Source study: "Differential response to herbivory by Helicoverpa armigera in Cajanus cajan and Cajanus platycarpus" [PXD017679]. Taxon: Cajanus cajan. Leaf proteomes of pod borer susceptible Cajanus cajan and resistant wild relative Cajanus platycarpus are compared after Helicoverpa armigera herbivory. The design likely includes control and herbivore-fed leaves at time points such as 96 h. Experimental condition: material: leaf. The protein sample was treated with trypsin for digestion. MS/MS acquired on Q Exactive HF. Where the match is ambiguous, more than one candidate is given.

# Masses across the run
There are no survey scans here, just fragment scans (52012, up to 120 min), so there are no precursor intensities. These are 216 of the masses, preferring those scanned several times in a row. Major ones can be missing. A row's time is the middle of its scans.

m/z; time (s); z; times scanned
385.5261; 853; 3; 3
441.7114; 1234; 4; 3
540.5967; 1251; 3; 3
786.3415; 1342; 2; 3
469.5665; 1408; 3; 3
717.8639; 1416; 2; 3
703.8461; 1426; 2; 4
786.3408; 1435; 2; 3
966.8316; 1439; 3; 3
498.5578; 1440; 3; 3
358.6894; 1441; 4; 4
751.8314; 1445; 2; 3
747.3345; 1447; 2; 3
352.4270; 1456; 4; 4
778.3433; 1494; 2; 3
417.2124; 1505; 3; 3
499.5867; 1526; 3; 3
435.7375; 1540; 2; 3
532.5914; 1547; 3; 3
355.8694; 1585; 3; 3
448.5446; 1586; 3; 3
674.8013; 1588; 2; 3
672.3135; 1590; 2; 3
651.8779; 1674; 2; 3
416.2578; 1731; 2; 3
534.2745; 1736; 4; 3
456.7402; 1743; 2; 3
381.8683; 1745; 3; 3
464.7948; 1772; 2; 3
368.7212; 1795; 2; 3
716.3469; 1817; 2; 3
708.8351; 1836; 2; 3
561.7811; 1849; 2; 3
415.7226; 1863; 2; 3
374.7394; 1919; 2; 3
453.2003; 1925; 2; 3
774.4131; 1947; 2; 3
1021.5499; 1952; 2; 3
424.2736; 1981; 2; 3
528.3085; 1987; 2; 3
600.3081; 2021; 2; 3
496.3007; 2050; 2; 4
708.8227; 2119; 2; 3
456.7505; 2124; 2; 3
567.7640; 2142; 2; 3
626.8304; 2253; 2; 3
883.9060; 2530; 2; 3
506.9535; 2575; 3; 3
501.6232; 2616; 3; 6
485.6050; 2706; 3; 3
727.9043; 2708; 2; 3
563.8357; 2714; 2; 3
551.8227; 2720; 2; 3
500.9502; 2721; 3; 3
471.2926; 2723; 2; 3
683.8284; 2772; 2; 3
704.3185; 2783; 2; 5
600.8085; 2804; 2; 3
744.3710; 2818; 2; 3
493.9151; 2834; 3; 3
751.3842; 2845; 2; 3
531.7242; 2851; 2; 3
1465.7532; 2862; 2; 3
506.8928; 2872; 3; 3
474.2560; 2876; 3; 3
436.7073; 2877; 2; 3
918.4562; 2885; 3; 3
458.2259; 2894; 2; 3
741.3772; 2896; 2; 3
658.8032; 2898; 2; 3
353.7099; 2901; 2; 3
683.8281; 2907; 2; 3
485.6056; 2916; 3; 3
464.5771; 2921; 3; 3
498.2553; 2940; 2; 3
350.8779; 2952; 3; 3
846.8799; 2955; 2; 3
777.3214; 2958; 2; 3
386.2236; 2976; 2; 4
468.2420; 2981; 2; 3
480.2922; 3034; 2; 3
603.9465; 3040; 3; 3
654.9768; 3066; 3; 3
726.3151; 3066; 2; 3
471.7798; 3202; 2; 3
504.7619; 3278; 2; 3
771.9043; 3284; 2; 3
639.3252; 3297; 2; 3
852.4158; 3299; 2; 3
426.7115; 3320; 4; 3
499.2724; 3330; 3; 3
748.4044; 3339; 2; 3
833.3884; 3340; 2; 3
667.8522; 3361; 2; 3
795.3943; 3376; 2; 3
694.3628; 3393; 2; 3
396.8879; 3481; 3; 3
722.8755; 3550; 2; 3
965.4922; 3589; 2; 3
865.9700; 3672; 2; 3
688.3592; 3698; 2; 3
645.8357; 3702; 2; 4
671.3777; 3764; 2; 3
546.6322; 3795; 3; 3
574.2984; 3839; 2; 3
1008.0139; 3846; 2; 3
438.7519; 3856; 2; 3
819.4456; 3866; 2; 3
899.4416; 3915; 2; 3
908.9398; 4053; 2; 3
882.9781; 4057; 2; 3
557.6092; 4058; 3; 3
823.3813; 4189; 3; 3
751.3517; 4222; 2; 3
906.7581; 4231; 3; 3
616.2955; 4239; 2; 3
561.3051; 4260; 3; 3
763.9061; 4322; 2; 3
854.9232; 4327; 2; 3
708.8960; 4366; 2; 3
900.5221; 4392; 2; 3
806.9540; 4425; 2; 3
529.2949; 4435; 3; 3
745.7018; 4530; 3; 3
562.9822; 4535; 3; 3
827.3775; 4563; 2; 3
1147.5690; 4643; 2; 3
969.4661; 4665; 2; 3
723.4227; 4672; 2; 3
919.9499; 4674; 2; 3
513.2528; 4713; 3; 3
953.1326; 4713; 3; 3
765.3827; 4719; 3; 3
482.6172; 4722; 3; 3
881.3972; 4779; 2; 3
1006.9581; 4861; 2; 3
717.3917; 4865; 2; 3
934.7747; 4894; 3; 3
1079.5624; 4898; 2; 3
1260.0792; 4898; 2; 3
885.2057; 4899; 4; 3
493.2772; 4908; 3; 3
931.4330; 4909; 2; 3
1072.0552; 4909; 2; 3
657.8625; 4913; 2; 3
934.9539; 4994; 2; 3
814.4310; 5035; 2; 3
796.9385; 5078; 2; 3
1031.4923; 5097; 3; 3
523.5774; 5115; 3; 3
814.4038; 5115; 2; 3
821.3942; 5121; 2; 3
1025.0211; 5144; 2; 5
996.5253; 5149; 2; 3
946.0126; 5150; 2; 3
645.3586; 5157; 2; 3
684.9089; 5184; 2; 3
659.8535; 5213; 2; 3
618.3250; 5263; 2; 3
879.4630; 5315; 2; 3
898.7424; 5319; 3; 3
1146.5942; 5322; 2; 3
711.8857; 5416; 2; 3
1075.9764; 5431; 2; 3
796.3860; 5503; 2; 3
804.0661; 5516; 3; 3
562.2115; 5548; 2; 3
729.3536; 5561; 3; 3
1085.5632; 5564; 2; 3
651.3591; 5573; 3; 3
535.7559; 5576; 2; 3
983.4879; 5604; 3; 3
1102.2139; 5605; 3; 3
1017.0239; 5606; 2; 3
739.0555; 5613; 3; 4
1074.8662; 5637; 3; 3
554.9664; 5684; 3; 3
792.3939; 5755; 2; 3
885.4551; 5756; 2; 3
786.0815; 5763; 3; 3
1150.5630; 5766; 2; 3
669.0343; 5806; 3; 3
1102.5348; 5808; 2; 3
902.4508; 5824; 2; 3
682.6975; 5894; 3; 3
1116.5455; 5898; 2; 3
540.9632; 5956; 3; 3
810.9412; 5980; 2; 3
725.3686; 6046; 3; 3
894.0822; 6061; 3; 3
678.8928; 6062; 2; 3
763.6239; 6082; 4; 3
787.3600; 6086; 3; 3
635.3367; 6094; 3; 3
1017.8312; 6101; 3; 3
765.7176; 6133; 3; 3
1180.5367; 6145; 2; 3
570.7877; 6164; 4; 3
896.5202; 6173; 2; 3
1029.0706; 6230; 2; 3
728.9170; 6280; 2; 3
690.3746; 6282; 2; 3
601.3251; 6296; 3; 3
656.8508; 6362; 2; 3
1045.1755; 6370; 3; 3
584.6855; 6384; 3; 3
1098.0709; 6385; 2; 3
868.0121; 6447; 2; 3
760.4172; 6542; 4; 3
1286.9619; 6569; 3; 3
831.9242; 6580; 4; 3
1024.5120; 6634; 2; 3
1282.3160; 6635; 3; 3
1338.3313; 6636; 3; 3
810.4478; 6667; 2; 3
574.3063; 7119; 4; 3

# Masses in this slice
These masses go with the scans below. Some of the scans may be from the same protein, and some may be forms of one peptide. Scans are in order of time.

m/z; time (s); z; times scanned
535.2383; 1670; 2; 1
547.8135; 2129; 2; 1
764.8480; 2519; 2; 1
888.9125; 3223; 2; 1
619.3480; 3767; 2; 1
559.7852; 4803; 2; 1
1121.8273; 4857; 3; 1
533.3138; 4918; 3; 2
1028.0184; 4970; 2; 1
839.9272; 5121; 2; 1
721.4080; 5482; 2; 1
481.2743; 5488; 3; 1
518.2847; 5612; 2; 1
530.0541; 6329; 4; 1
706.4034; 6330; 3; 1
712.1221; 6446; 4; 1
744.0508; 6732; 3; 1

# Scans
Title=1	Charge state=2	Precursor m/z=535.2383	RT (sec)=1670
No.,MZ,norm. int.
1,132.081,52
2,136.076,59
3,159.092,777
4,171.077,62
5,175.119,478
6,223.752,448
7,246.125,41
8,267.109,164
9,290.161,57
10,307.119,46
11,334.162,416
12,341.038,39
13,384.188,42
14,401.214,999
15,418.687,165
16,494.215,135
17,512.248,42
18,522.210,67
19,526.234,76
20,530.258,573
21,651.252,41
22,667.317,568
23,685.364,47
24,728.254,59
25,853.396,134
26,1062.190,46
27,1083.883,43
Suggested sequence: ESWHEPER [0.98]
Protein: E3 ubiquitin-protein ligase HERC4 (KK1_013089, A0A151TIC3)
Peak assignments: 175.12 = y1 +R, 401.21 = y3 +PE, 530.26 = y4 +E, 667.32 = y5 +H, 334.16 = y5++, 853.40 = y6 +W, 384.19 = y3-NH3, 512.25 = y4-H2O, 418.69 = y6-NH3++, 522.21 = b4-H2O, 651.25 = b5-H2O, 526.23 = precursor-H2O++, 267.11 = internal-HE, 159.09 = immonium W

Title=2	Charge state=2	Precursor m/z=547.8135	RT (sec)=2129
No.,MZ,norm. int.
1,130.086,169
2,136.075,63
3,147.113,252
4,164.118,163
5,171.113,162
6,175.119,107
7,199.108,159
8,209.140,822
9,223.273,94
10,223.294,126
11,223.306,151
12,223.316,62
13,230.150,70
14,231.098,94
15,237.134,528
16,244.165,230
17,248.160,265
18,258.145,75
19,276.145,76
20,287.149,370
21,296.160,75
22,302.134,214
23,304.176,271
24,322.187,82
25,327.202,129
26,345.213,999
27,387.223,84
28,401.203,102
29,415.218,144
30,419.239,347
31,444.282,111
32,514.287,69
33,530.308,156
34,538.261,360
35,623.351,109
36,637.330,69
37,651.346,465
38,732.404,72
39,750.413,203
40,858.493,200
Suggested sequence: HVTEAIVPTK [0.99]
Protein: E3 ubiquitin-protein ligase HERC4 (KK1_013089, A0A151TIC3)
Peak assignments: 147.11 = y1 +K, 248.16 = y2 +T, 345.21 = y3 +P, 444.28 = y4 +V, 858.49 = y8, 237.13 = b2 +HV, 538.26 = b5 +TEA, 651.35 = b6 +I, 750.41 = b7 +V, 130.09 = y1-NH3, 230.15 = y2-H2O, 327.20 = y3-H2O, 732.40 = b7-H2O, 209.14 = a2, 623.35 = a6, 171.11 = internal-PT-CO, 199.11 = internal-PT, 231.10 = internal-TE, 302.13 = internal-TEA, 401.20 = internal-VTEA, 415.22 = internal-TEAI

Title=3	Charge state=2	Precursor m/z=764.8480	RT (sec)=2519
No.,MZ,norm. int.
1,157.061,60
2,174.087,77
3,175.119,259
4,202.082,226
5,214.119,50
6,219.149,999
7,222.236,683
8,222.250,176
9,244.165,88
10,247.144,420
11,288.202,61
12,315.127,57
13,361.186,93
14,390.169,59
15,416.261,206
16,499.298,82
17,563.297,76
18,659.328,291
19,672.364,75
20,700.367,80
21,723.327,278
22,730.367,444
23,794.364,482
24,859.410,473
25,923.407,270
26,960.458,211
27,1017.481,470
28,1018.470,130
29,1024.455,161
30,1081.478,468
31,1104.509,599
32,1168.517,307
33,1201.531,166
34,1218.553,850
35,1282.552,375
Suggested sequence: FVNSGTEAC[Carbamidomethyl]M[Oxidation]GALR [0.99]
Protein: glutamate-1-semialdehyde 2,1-aminomutase (KK1_024459, A0A151SFI4)
Peak assignments: 175.12 = y1 +R, 288.20 = y2 +L, 416.26 = y4 +GA, 563.30 = y5 +M[Oxidation], 723.33 = y6 +C[Carbamidomethyl], 794.36 = y7 +A, 923.41 = y8 +E, 1024.46 = y9 +T, 1081.48 = y10 +G, 1168.52 = y11 +S, 1282.55 = y12 +N, 247.14 = b2 +FV, 361.19 = b3 +N, 499.30 = y5-CH4SO, 659.33 = y6-CH4SO, 730.37 = y7-CH4SO, 859.41 = y8-CH4SO, 960.46 = y9-CH4SO, 1017.48 = y10-CH4SO, 1104.51 = y11-CH4SO, 1218.55 = y12-CH4SO, 219.15 = a2, 174.09 = internal-NS-CO, 202.08 = internal-NS, 214.12 = internal-VN

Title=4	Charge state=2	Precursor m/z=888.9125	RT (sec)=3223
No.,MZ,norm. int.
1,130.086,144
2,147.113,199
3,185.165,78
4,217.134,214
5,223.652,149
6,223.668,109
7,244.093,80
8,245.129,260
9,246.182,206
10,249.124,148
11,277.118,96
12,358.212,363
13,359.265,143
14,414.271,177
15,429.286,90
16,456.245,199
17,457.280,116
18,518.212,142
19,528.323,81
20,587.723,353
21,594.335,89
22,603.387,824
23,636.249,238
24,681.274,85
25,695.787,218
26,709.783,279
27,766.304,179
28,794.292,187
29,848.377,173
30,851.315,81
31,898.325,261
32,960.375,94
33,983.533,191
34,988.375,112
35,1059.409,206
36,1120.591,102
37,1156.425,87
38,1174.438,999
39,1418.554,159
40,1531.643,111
Suggested sequence: FEGC[Carbamidomethyl]YHGHADPFLVK [0.99]
Protein: glutamate-1-semialdehyde 2,1-aminomutase (KK1_024459, A0A151SFI4)
Peak assignments: 147.11 = y1 +K, 246.18 = y2 +V, 359.27 = y3 +L, 603.39 = y5 +PF, 983.53 = y9, 1120.59 = y10 +H, 277.12 = b2 +FE, 794.29 = b6, 851.32 = b7 +G, 988.38 = b8 +H, 1059.41 = b9 +A, 1174.44 = b10 +D, 587.72 = b10++, 636.25 = b11++ +P, 1418.55 = b12 +F, 709.78 = b12++, 1531.64 = b13 +L, 130.09 = y1-NH3, 1156.43 = b10-H2O, 249.12 = a2, 766.30 = a6, 960.38 = a8, 217.13 = internal-PF-CO, 245.13 = internal-PF, 358.21 = internal-PFL, 457.28 = internal-PFLV

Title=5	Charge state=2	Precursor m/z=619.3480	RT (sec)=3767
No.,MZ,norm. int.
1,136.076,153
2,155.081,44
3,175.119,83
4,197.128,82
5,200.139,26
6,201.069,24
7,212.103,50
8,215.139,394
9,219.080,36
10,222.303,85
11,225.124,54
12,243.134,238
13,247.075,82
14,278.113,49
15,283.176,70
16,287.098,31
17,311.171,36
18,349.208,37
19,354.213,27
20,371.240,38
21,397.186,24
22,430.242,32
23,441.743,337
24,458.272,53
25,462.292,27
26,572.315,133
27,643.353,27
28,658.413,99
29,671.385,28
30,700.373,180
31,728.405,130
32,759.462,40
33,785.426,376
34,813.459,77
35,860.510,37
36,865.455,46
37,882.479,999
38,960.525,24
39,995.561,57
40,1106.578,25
Suggested sequence: ELLPGGVNSPVR [0.99]
Protein: glutamate-1-semialdehyde 2,1-aminomutase (KK1_024459, A0A151SFI4)
Peak assignments: 175.12 = y1 +R, 371.24 = y3 +PV, 458.27 = y4 +S, 572.32 = y5 +N, 671.39 = y6 +V, 728.41 = y7 +G, 785.43 = y8 +G, 882.48 = y9 +P, 441.74 = y9++, 995.56 = y10 +L, 243.13 = b2 +EL, 354.21 = y3-NH3, 865.46 = y9-NH3, 225.12 = b2-H2O, 215.14 = a2, 155.08 = internal-PG, 197.13 = internal-PV, 212.10 = internal-PGG, 311.17 = internal-PGGV

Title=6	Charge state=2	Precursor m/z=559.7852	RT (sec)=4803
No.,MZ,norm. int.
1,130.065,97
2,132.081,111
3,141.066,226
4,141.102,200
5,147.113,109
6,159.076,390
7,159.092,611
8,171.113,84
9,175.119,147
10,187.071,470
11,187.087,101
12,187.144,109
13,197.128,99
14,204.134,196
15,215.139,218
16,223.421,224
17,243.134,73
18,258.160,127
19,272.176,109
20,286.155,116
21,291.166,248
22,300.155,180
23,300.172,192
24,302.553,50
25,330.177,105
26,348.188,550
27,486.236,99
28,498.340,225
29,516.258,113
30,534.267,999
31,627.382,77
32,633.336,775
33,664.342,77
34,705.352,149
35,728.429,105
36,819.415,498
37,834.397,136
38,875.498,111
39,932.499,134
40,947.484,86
Suggested sequence: GELWVWGSGK [0.99]
Protein: E3 ubiquitin-protein ligase HERC4 (KK1_013089, A0A151TIC3)
Peak assignments: 147.11 = y1 +K, 204.13 = y2 +G, 291.17 = y3 +S, 348.19 = y4 +G, 534.27 = y5 +W, 633.34 = y6 +V, 819.42 = y7 +W, 932.50 = y8 +L, 187.07 = b2 +GE, 300.16 = b3 +L, 486.24 = b4 +W, 330.18 = y4-H2O, 516.26 = y5-H2O, 159.08 = a2, 215.14 = internal-EL-CO, 243.13 = internal-EL, 258.16 = internal-WV-CO, 272.18 = internal-LW-CO, 286.16 = internal-WV, 300.17 = internal-LW, 159.09 = immonium W

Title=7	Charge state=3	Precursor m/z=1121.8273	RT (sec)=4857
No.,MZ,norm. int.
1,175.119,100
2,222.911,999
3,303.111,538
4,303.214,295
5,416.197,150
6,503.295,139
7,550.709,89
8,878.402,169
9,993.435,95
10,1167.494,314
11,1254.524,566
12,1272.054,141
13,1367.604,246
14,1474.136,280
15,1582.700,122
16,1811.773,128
Suggested sequence: MGNLSETSPLESAFSNDSQLSSSDMEDAEKR isolated at M+1 [0.90]
Protein: E3 ubiquitin-protein ligase HERC4 (KK1_013089, A0A151TIC3)
Peak assignments: 175.12 = y1 +R, 303.21 = y2 +K, 503.30 = y4 +AE, 878.40 = y7 +MED, 993.44 = y8 +D, 1167.49 = y10 +SS, 1254.52 = y11 +S, 1367.60 = y12 +L, 1582.70 = y14 +SQ, 1811.77 = y16 +ND, 1272.05 = y23++, 1474.14 = y27++, 303.11 = b3 +MGN, 416.20 = b4 +L

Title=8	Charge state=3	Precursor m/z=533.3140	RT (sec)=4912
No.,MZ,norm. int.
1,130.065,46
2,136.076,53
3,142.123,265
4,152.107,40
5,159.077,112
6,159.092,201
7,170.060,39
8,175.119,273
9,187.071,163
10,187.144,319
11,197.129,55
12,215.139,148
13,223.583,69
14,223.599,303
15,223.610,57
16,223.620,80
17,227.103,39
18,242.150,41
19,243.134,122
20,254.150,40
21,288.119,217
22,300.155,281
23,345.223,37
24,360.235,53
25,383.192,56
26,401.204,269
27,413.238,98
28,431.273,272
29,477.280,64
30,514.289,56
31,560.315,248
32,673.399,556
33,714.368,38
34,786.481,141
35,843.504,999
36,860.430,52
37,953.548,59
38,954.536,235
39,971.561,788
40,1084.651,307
Suggested sequence: ITGELIQGIIEAGKR [0.99]
Protein: glutamate-1-semialdehyde 2,1-aminomutase (KK1_024459, A0A151SFI4)
Peak assignments: 175.12 = y1 +R, 360.24 = y3 +GK, 431.27 = y4 +A, 560.32 = y5 +E, 673.40 = y6 +I, 786.48 = y7 +I, 843.50 = y8 +G, 971.56 = y9 +Q, 1084.65 = y10 +I, 215.14 = b2 +IT, 401.20 = b4 +GE, 514.29 = b5 +L, 953.55 = y9-H2O, 954.54 = y9-NH3, 477.28 = y9-H2O++, 197.13 = b2-H2O, 254.15 = b3-H2O, 383.19 = b4-H2O, 187.14 = a2, 159.08 = internal-TG, 187.07 = internal-GE, 242.15 = internal-IQ, 243.13 = internal-EL, 288.12 = internal-TGE, 300.16 = internal-GEL, 413.24 = internal-GELI

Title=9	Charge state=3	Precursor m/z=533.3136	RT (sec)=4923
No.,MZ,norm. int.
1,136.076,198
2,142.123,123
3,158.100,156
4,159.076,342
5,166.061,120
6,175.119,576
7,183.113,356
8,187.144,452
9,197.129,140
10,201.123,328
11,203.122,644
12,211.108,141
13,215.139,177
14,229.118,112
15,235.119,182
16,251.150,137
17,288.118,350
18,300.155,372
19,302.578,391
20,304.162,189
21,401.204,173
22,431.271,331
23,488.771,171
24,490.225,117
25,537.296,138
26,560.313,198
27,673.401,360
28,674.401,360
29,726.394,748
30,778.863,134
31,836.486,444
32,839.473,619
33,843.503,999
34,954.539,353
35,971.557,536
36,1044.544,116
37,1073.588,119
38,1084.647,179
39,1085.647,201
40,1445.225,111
The same precursor as scan 8 and at about the same time. Recurring here: scan 8's b4, y1, y4, y5, y6, y8, y9 and y10.
Suggested sequence: ITGELIQGIIEAGKR [0.99]
Protein: glutamate-1-semialdehyde 2,1-aminomutase (KK1_024459, A0A151SFI4)
Peak assignments: 175.12 = y1 +R, 431.27 = y4 +AGK, 560.31 = y5 +E, 673.40 = y6 +I, 843.50 = y8 +GI, 971.56 = y9 +Q, 1084.65 = y10 +I, 215.14 = b2 +IT, 401.20 = b4 +GE, 954.54 = y9-NH3, 197.13 = b2-H2O, 187.14 = a2, 288.12 = internal-TGE, 300.16 = internal-GEL, 1085.65 = y10 M+1

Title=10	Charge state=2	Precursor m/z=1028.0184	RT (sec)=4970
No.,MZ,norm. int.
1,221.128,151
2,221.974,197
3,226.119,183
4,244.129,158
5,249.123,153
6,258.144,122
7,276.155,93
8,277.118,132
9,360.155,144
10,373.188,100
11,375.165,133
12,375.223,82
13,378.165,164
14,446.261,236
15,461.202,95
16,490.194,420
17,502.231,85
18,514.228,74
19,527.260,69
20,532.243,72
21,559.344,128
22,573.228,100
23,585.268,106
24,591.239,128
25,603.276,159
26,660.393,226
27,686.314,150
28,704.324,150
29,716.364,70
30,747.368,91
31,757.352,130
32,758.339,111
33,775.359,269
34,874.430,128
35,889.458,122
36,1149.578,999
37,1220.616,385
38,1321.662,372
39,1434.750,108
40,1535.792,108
Suggested sequence: AATFETLTAPYNDTLAVEK [0.99]
Protein: glutamate-1-semialdehyde 2,1-aminomutase (KK1_024459, A0A151SFI4)
Peak assignments: 276.16 = y2 +EK, 375.22 = y3 +V, 446.26 = y4 +A, 559.34 = y5 +L, 660.39 = y6 +T, 889.46 = y8 +ND, 1149.58 = y10 +PY, 1220.62 = y11 +A, 1321.66 = y12 +T, 1434.75 = y13 +L, 1535.79 = y14 +T, 244.13 = b3 +AAT, 258.14 = y2-H2O, 226.12 = b3-H2O, 373.19 = b4-H2O, 502.23 = b5-H2O, 603.28 = b6-H2O, 716.36 = b7-H2O, 221.13 = internal-TF-CO, 249.12 = internal-TF, 277.12 = internal-FE, 360.16 = internal-TFE-H2O, 375.17 = internal-PYN, 378.17 = internal-TFE, 490.19 = internal-PYND, 591.24 = internal-PYNDT, 704.32 = internal-PYNDTL

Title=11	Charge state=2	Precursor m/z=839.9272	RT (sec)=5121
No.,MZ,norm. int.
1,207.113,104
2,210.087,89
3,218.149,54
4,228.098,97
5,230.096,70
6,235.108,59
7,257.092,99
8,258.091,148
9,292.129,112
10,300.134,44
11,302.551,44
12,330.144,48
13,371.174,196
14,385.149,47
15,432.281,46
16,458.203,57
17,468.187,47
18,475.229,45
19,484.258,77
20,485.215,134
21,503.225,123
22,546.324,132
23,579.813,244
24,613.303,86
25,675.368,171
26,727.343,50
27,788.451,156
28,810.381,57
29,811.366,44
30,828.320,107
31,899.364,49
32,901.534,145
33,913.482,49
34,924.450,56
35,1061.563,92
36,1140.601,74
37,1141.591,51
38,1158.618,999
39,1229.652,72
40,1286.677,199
Suggested sequence: GTSFGAPC[Carbamidomethyl]LLENTLAK [0.99]
Protein: glutamate-1-semialdehyde 2,1-aminomutase (KK1_024459, A0A151SFI4)
Peak assignments: 218.15 = y2 +AK, 432.28 = y4 +TL, 546.32 = y5 +N, 675.37 = y6 +E, 788.45 = y7 +L, 901.53 = y8 +L, 1061.56 = y9 +C[Carbamidomethyl], 1158.62 = y10 +P, 579.81 = y10++, 1229.65 = y11 +A, 1286.68 = y12 +G, 1140.60 = y10-H2O, 1141.59 = y10-NH3, 228.10 = b3-H2O, 503.23 = b6-H2O, 207.11 = internal-SF-CO, 230.10 = internal-PC[Carbamidomethyl]-CO, 235.11 = internal-SF, 258.09 = internal-PC[Carbamidomethyl], 292.13 = internal-SFG, 371.17 = internal-PC[Carbamidomethyl]L, 484.26 = internal-PC[Carbamidomethyl]LL, 613.30 = internal-PC[Carbamidomethyl]LLE, 727.34 = internal-PC[Carbamidomethyl]LLEN

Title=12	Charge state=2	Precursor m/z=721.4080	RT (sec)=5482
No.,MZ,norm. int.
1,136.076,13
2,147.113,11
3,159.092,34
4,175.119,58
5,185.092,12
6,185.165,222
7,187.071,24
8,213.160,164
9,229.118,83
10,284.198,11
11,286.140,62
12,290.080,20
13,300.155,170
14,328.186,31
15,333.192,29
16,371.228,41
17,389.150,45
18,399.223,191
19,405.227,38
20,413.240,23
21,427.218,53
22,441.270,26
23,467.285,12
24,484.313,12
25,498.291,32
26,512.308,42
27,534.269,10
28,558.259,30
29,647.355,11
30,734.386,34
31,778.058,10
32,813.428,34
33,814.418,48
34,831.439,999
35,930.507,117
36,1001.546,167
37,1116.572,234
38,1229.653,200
Suggested sequence: LVIDAVPSIEMVR [0.99]
Protein: glutamate-1-semialdehyde 2,1-aminomutase (KK1_024459, A0A151SFI4)
Peak assignments: 175.12 = y1 +R, 405.23 = y3 +MV, 534.27 = y4 +E, 647.36 = y5 +I, 734.39 = y6 +S, 831.44 = y7 +P, 930.51 = y8 +V, 1001.55 = y9 +A, 1116.57 = y10 +D, 1229.65 = y11 +I, 213.16 = b2 +LV, 441.27 = b4 +ID, 512.31 = b5 +A, 813.43 = y7-H2O, 814.42 = y7-NH3, 185.17 = a2, 484.31 = a5, 185.09 = internal-PS, 187.07 = internal-DA, 229.12 = internal-ID, 286.14 = internal-DAV, 300.16 = internal-IDA, 328.19 = internal-VID, 399.22 = internal-VIDA, 427.22 = internal-PSIE, 558.26 = internal-PSIEM

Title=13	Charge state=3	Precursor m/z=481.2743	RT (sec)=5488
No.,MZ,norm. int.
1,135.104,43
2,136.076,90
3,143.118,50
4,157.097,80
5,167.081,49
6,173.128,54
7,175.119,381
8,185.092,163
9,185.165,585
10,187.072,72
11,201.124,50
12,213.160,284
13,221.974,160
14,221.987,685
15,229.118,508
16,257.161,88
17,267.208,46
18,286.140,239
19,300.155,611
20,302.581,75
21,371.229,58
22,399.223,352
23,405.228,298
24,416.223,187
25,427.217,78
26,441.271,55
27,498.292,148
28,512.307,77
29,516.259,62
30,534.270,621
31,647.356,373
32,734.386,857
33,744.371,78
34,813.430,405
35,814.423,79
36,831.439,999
The same neutral mass as scan 12, at another charge and at about the same time. Shared peaks include that scan's b4, b5, y1, y3, y4, y5, y6 and y7.
Suggested sequence: LVIDAVPSIEMVR [0.99]
Protein: glutamate-1-semialdehyde 2,1-aminomutase (KK1_024459, A0A151SFI4)
Peak assignments: 175.12 = y1 +R, 405.23 = y3 +MV, 534.27 = y4 +E, 647.36 = y5 +I, 734.39 = y6 +S, 831.44 = y7 +P, 416.22 = y7++, 213.16 = b2 +LV, 441.27 = b4 +ID, 512.31 = b5 +A, 257.16 = y2-NH3, 516.26 = y4-H2O, 813.43 = y7-H2O, 185.17 = a2, 157.10 = internal-PS-CO, 167.08 = internal-PS-H2O, 173.13 = internal-SI-CO, 185.09 = internal-PS, 187.07 = internal-DA, 201.12 = internal-SI, 229.12 = internal-ID, 286.14 = internal-DAV, 300.16 = internal-IDA, 399.22 = internal-VIDA, 427.22 = internal-PSIE

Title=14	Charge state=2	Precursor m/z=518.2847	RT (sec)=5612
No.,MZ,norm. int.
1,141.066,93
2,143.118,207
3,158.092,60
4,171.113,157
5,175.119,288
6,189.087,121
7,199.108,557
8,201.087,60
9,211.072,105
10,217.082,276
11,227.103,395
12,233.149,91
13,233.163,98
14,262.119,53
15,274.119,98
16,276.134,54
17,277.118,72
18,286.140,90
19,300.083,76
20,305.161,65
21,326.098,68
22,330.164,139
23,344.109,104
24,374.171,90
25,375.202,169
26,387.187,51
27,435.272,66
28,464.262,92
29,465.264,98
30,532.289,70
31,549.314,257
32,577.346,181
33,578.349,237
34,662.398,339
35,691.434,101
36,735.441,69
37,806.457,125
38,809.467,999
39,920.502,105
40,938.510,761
Suggested sequence: PEFLNFLR [0.99]
Protein: glutamate-1-semialdehyde 2,1-aminomutase (KK1_024459, A0A151SFI4)
Peak assignments: 175.12 = y1 +R, 435.27 = y3 +FL, 549.31 = y4 +N, 662.40 = y5 +L, 809.47 = y6 +F, 938.51 = y7 +E, 227.10 = b2 +PE, 374.17 = b3 +F, 158.09 = y1-NH3, 532.29 = y4-NH3, 920.50 = y7-H2O, 199.11 = a2, 262.12 = internal-NF, 277.12 = internal-EF, 375.20 = internal-FLN

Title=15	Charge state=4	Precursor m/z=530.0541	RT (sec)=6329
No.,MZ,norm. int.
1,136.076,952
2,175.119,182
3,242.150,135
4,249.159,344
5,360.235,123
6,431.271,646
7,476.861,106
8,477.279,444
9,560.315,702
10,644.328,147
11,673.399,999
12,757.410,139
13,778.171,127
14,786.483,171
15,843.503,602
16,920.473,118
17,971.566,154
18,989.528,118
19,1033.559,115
Relative to scan 8, the neutral mass is about 519.27 Da heavier. Shared peaks include scan 8's y1, y3, y4, y5, y6, y7, y8 and y9. Moved by the same mass: scan 8's b4 to 920.47 (b8 here), b5 to 1033.56 (b9 here).
Suggested sequence: YLDKITGELIQGIIEAGKR [0.99]
Protein: glutamate-1-semialdehyde 2,1-aminomutase (KK1_024459, A0A151SFI4)
Peak assignments: 175.12 = y1 +R, 360.24 = y3 +GK, 431.27 = y4 +A, 560.32 = y5 +E, 673.40 = y6 +I, 786.48 = y7 +I, 843.50 = y8 +G, 971.57 = y9 +Q, 920.47 = b8, 1033.56 = b9 +L, 477.28 = y9-H2O++, 249.16 = a2, 242.15 = internal-IQ, 136.08 = immonium Y

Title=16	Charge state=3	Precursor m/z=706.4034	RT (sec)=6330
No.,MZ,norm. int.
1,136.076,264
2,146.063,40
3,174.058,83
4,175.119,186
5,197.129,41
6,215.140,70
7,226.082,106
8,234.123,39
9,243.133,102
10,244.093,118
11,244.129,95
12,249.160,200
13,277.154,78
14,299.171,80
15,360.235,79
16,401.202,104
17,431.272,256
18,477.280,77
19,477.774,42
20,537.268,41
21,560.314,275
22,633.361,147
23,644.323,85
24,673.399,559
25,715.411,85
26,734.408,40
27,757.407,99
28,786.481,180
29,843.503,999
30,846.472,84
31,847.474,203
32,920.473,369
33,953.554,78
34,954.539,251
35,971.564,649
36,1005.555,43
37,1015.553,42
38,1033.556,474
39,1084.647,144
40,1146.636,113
Same neutral mass as scan 15, in a different charge state and at about the same time. Recurring here: that scan's y1, y3, y4, y5, y6, y7, y8 and y9.
Suggested sequence: YLDKITGELIQGIIEAGKR [0.99]
Protein: glutamate-1-semialdehyde 2,1-aminomutase (KK1_024459, A0A151SFI4)
Peak assignments: 175.12 = y1 +R, 360.24 = y3 +GK, 431.27 = y4 +A, 560.31 = y5 +E, 673.40 = y6 +I, 786.48 = y7 +I, 843.50 = y8 +G, 971.56 = y9 +Q, 1084.65 = y10 +I, 277.15 = b2 +YL, 633.36 = b5 +DKI, 734.41 = b6 +T, 920.47 = b8 +GE, 1033.56 = b9 +L, 1146.64 = b10 +I, 953.55 = y9-H2O, 954.54 = y9-NH3, 477.28 = y9-H2O++, 477.77 = y9-NH3++, 1015.55 = b9-H2O, 249.16 = a2, 1005.56 = a9, 197.13 = internal-IT-H2O, 215.14 = internal-IT, 243.13 = internal-EL, 244.13 = internal-DK, 299.17 = internal-IQG, 401.20 = internal-ITGE, 136.08 = immonium Y

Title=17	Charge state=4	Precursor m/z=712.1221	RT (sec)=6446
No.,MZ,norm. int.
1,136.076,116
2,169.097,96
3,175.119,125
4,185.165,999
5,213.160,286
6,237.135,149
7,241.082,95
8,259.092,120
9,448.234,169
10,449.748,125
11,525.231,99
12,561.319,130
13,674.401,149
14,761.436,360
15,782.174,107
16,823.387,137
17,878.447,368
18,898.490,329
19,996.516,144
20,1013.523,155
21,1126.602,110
Suggested sequence: LVEELNGVHVLDIAC[Carbamidomethyl]GLDHSLILC[Carbamidomethyl]R [0.90]
Protein: E3 ubiquitin-protein ligase HERC4 (KK1_013089, A0A151TIC3)
Peak assignments: 175.12 = y1 +R, 448.23 = y3 +LC[Carbamidomethyl], 561.32 = y4 +I, 674.40 = y5 +L, 761.44 = y6 +S, 898.49 = y7 +H, 449.75 = y7++, 1013.52 = y8 +D, 1126.60 = y9 +L, 878.45 = y15++, 996.52 = y17++ +HV, 213.16 = b2 +LV, 185.17 = a2, 237.14 = internal-VH, 241.08 = internal-EE-H2O, 259.09 = internal-EE

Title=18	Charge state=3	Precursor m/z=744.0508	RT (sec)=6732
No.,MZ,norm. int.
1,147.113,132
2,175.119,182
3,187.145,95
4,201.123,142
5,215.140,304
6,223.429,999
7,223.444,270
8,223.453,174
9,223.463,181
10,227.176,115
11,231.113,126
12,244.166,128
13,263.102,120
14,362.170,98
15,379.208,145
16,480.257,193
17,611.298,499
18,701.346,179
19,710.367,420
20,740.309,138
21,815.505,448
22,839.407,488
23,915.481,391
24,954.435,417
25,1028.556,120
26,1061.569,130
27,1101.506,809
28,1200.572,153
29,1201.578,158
Suggested sequence: ITKENDTLLVFDEVMTGFR isolated at M+2 [0.99]
Protein: glutamate-1-semialdehyde 2,1-aminomutase (KK1_024459, A0A151SFI4)
Peak assignments: 175.12 = y1 +R, 379.21 = y3 +GF, 480.26 = y4 +T, 611.30 = y5 +M, 710.37 = y6 +V, 839.41 = y7 +E, 954.44 = y8 +D, 1101.51 = y9 +F, 1200.57 = y10 +V, 215.14 = b2 +IT, 701.35 = b6, 915.48 = b8 +TL, 1028.56 = b9 +L, 187.15 = a2, 227.18 = internal-LL, 263.10 = internal-FD, 362.17 = internal-VFD, 1201.58 = y10 M+1

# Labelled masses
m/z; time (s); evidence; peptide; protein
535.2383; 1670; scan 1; ESWHEPER; E3 ubiquitin-protein ligase HERC4 (A0A151TIC3)
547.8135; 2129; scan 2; HVTEAIVPTK; E3 ubiquitin-protein ligase HERC4 (A0A151TIC3)
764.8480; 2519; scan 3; FVNSGTEAC[Carbamidomethyl]M[Oxidation]GALR; glutamate-1-semialdehyde 2,1-aminomutase (A0A151SFI4)
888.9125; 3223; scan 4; FEGC[Carbamidomethyl]YHGHADPFLVK; glutamate-1-semialdehyde 2,1-aminomutase (A0A151SFI4)
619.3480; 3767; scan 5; ELLPGGVNSPVR; glutamate-1-semialdehyde 2,1-aminomutase (A0A151SFI4)
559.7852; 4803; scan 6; GELWVWGSGK; E3 ubiquitin-protein ligase HERC4 (A0A151TIC3)
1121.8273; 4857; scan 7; MGNLSETSPLESAFSNDSQLSSSDMEDAEKR isolated at M+1; E3 ubiquitin-protein ligase HERC4 (A0A151TIC3)
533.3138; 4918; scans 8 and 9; ITGELIQGIIEAGKR; glutamate-1-semialdehyde 2,1-aminomutase (A0A151SFI4)
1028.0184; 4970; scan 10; AATFETLTAPYNDTLAVEK; glutamate-1-semialdehyde 2,1-aminomutase (A0A151SFI4)
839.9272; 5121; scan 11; GTSFGAPC[Carbamidomethyl]LLENTLAK; glutamate-1-semialdehyde 2,1-aminomutase (A0A151SFI4)
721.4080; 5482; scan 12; LVIDAVPSIEMVR; glutamate-1-semialdehyde 2,1-aminomutase (A0A151SFI4)
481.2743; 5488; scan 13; LVIDAVPSIEMVR; glutamate-1-semialdehyde 2,1-aminomutase (A0A151SFI4)
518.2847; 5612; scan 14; PEFLNFLR; glutamate-1-semialdehyde 2,1-aminomutase (A0A151SFI4)
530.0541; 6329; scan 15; YLDKITGELIQGIIEAGKR; glutamate-1-semialdehyde 2,1-aminomutase (A0A151SFI4)
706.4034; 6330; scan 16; YLDKITGELIQGIIEAGKR; glutamate-1-semialdehyde 2,1-aminomutase (A0A151SFI4)
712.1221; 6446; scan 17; LVEELNGVHVLDIAC[Carbamidomethyl]GLDHSLILC[Carbamidomethyl]R; E3 ubiquitin-protein ligase HERC4 (A0A151TIC3)
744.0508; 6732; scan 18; ITKENDTLLVFDEVMTGFR isolated at M+2; glutamate-1-semialdehyde 2,1-aminomutase (A0A151SFI4)

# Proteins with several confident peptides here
- Scans 1, 2, 6, 7 and 17: 5 peptides of E3 ubiquitin-protein ligase HERC4 (KK1_013089, A0A151TIC3). These scans cover residues 76-83, 127-136, 178-208, 227-251 and 360-369 of its 411 residues.
- Scans 3, 4, 5, 8, 9, 10, 11, 12, 13, 14, 15, 16 and 18: 10 peptides of glutamate-1-semialdehyde 2,1-aminomutase (KK1_024459, A0A151SFI4). These scans cover residues 57-68, 126-168, 182-196, 215-233, 261-268, 270-288 and 367-385 of its 469 residues.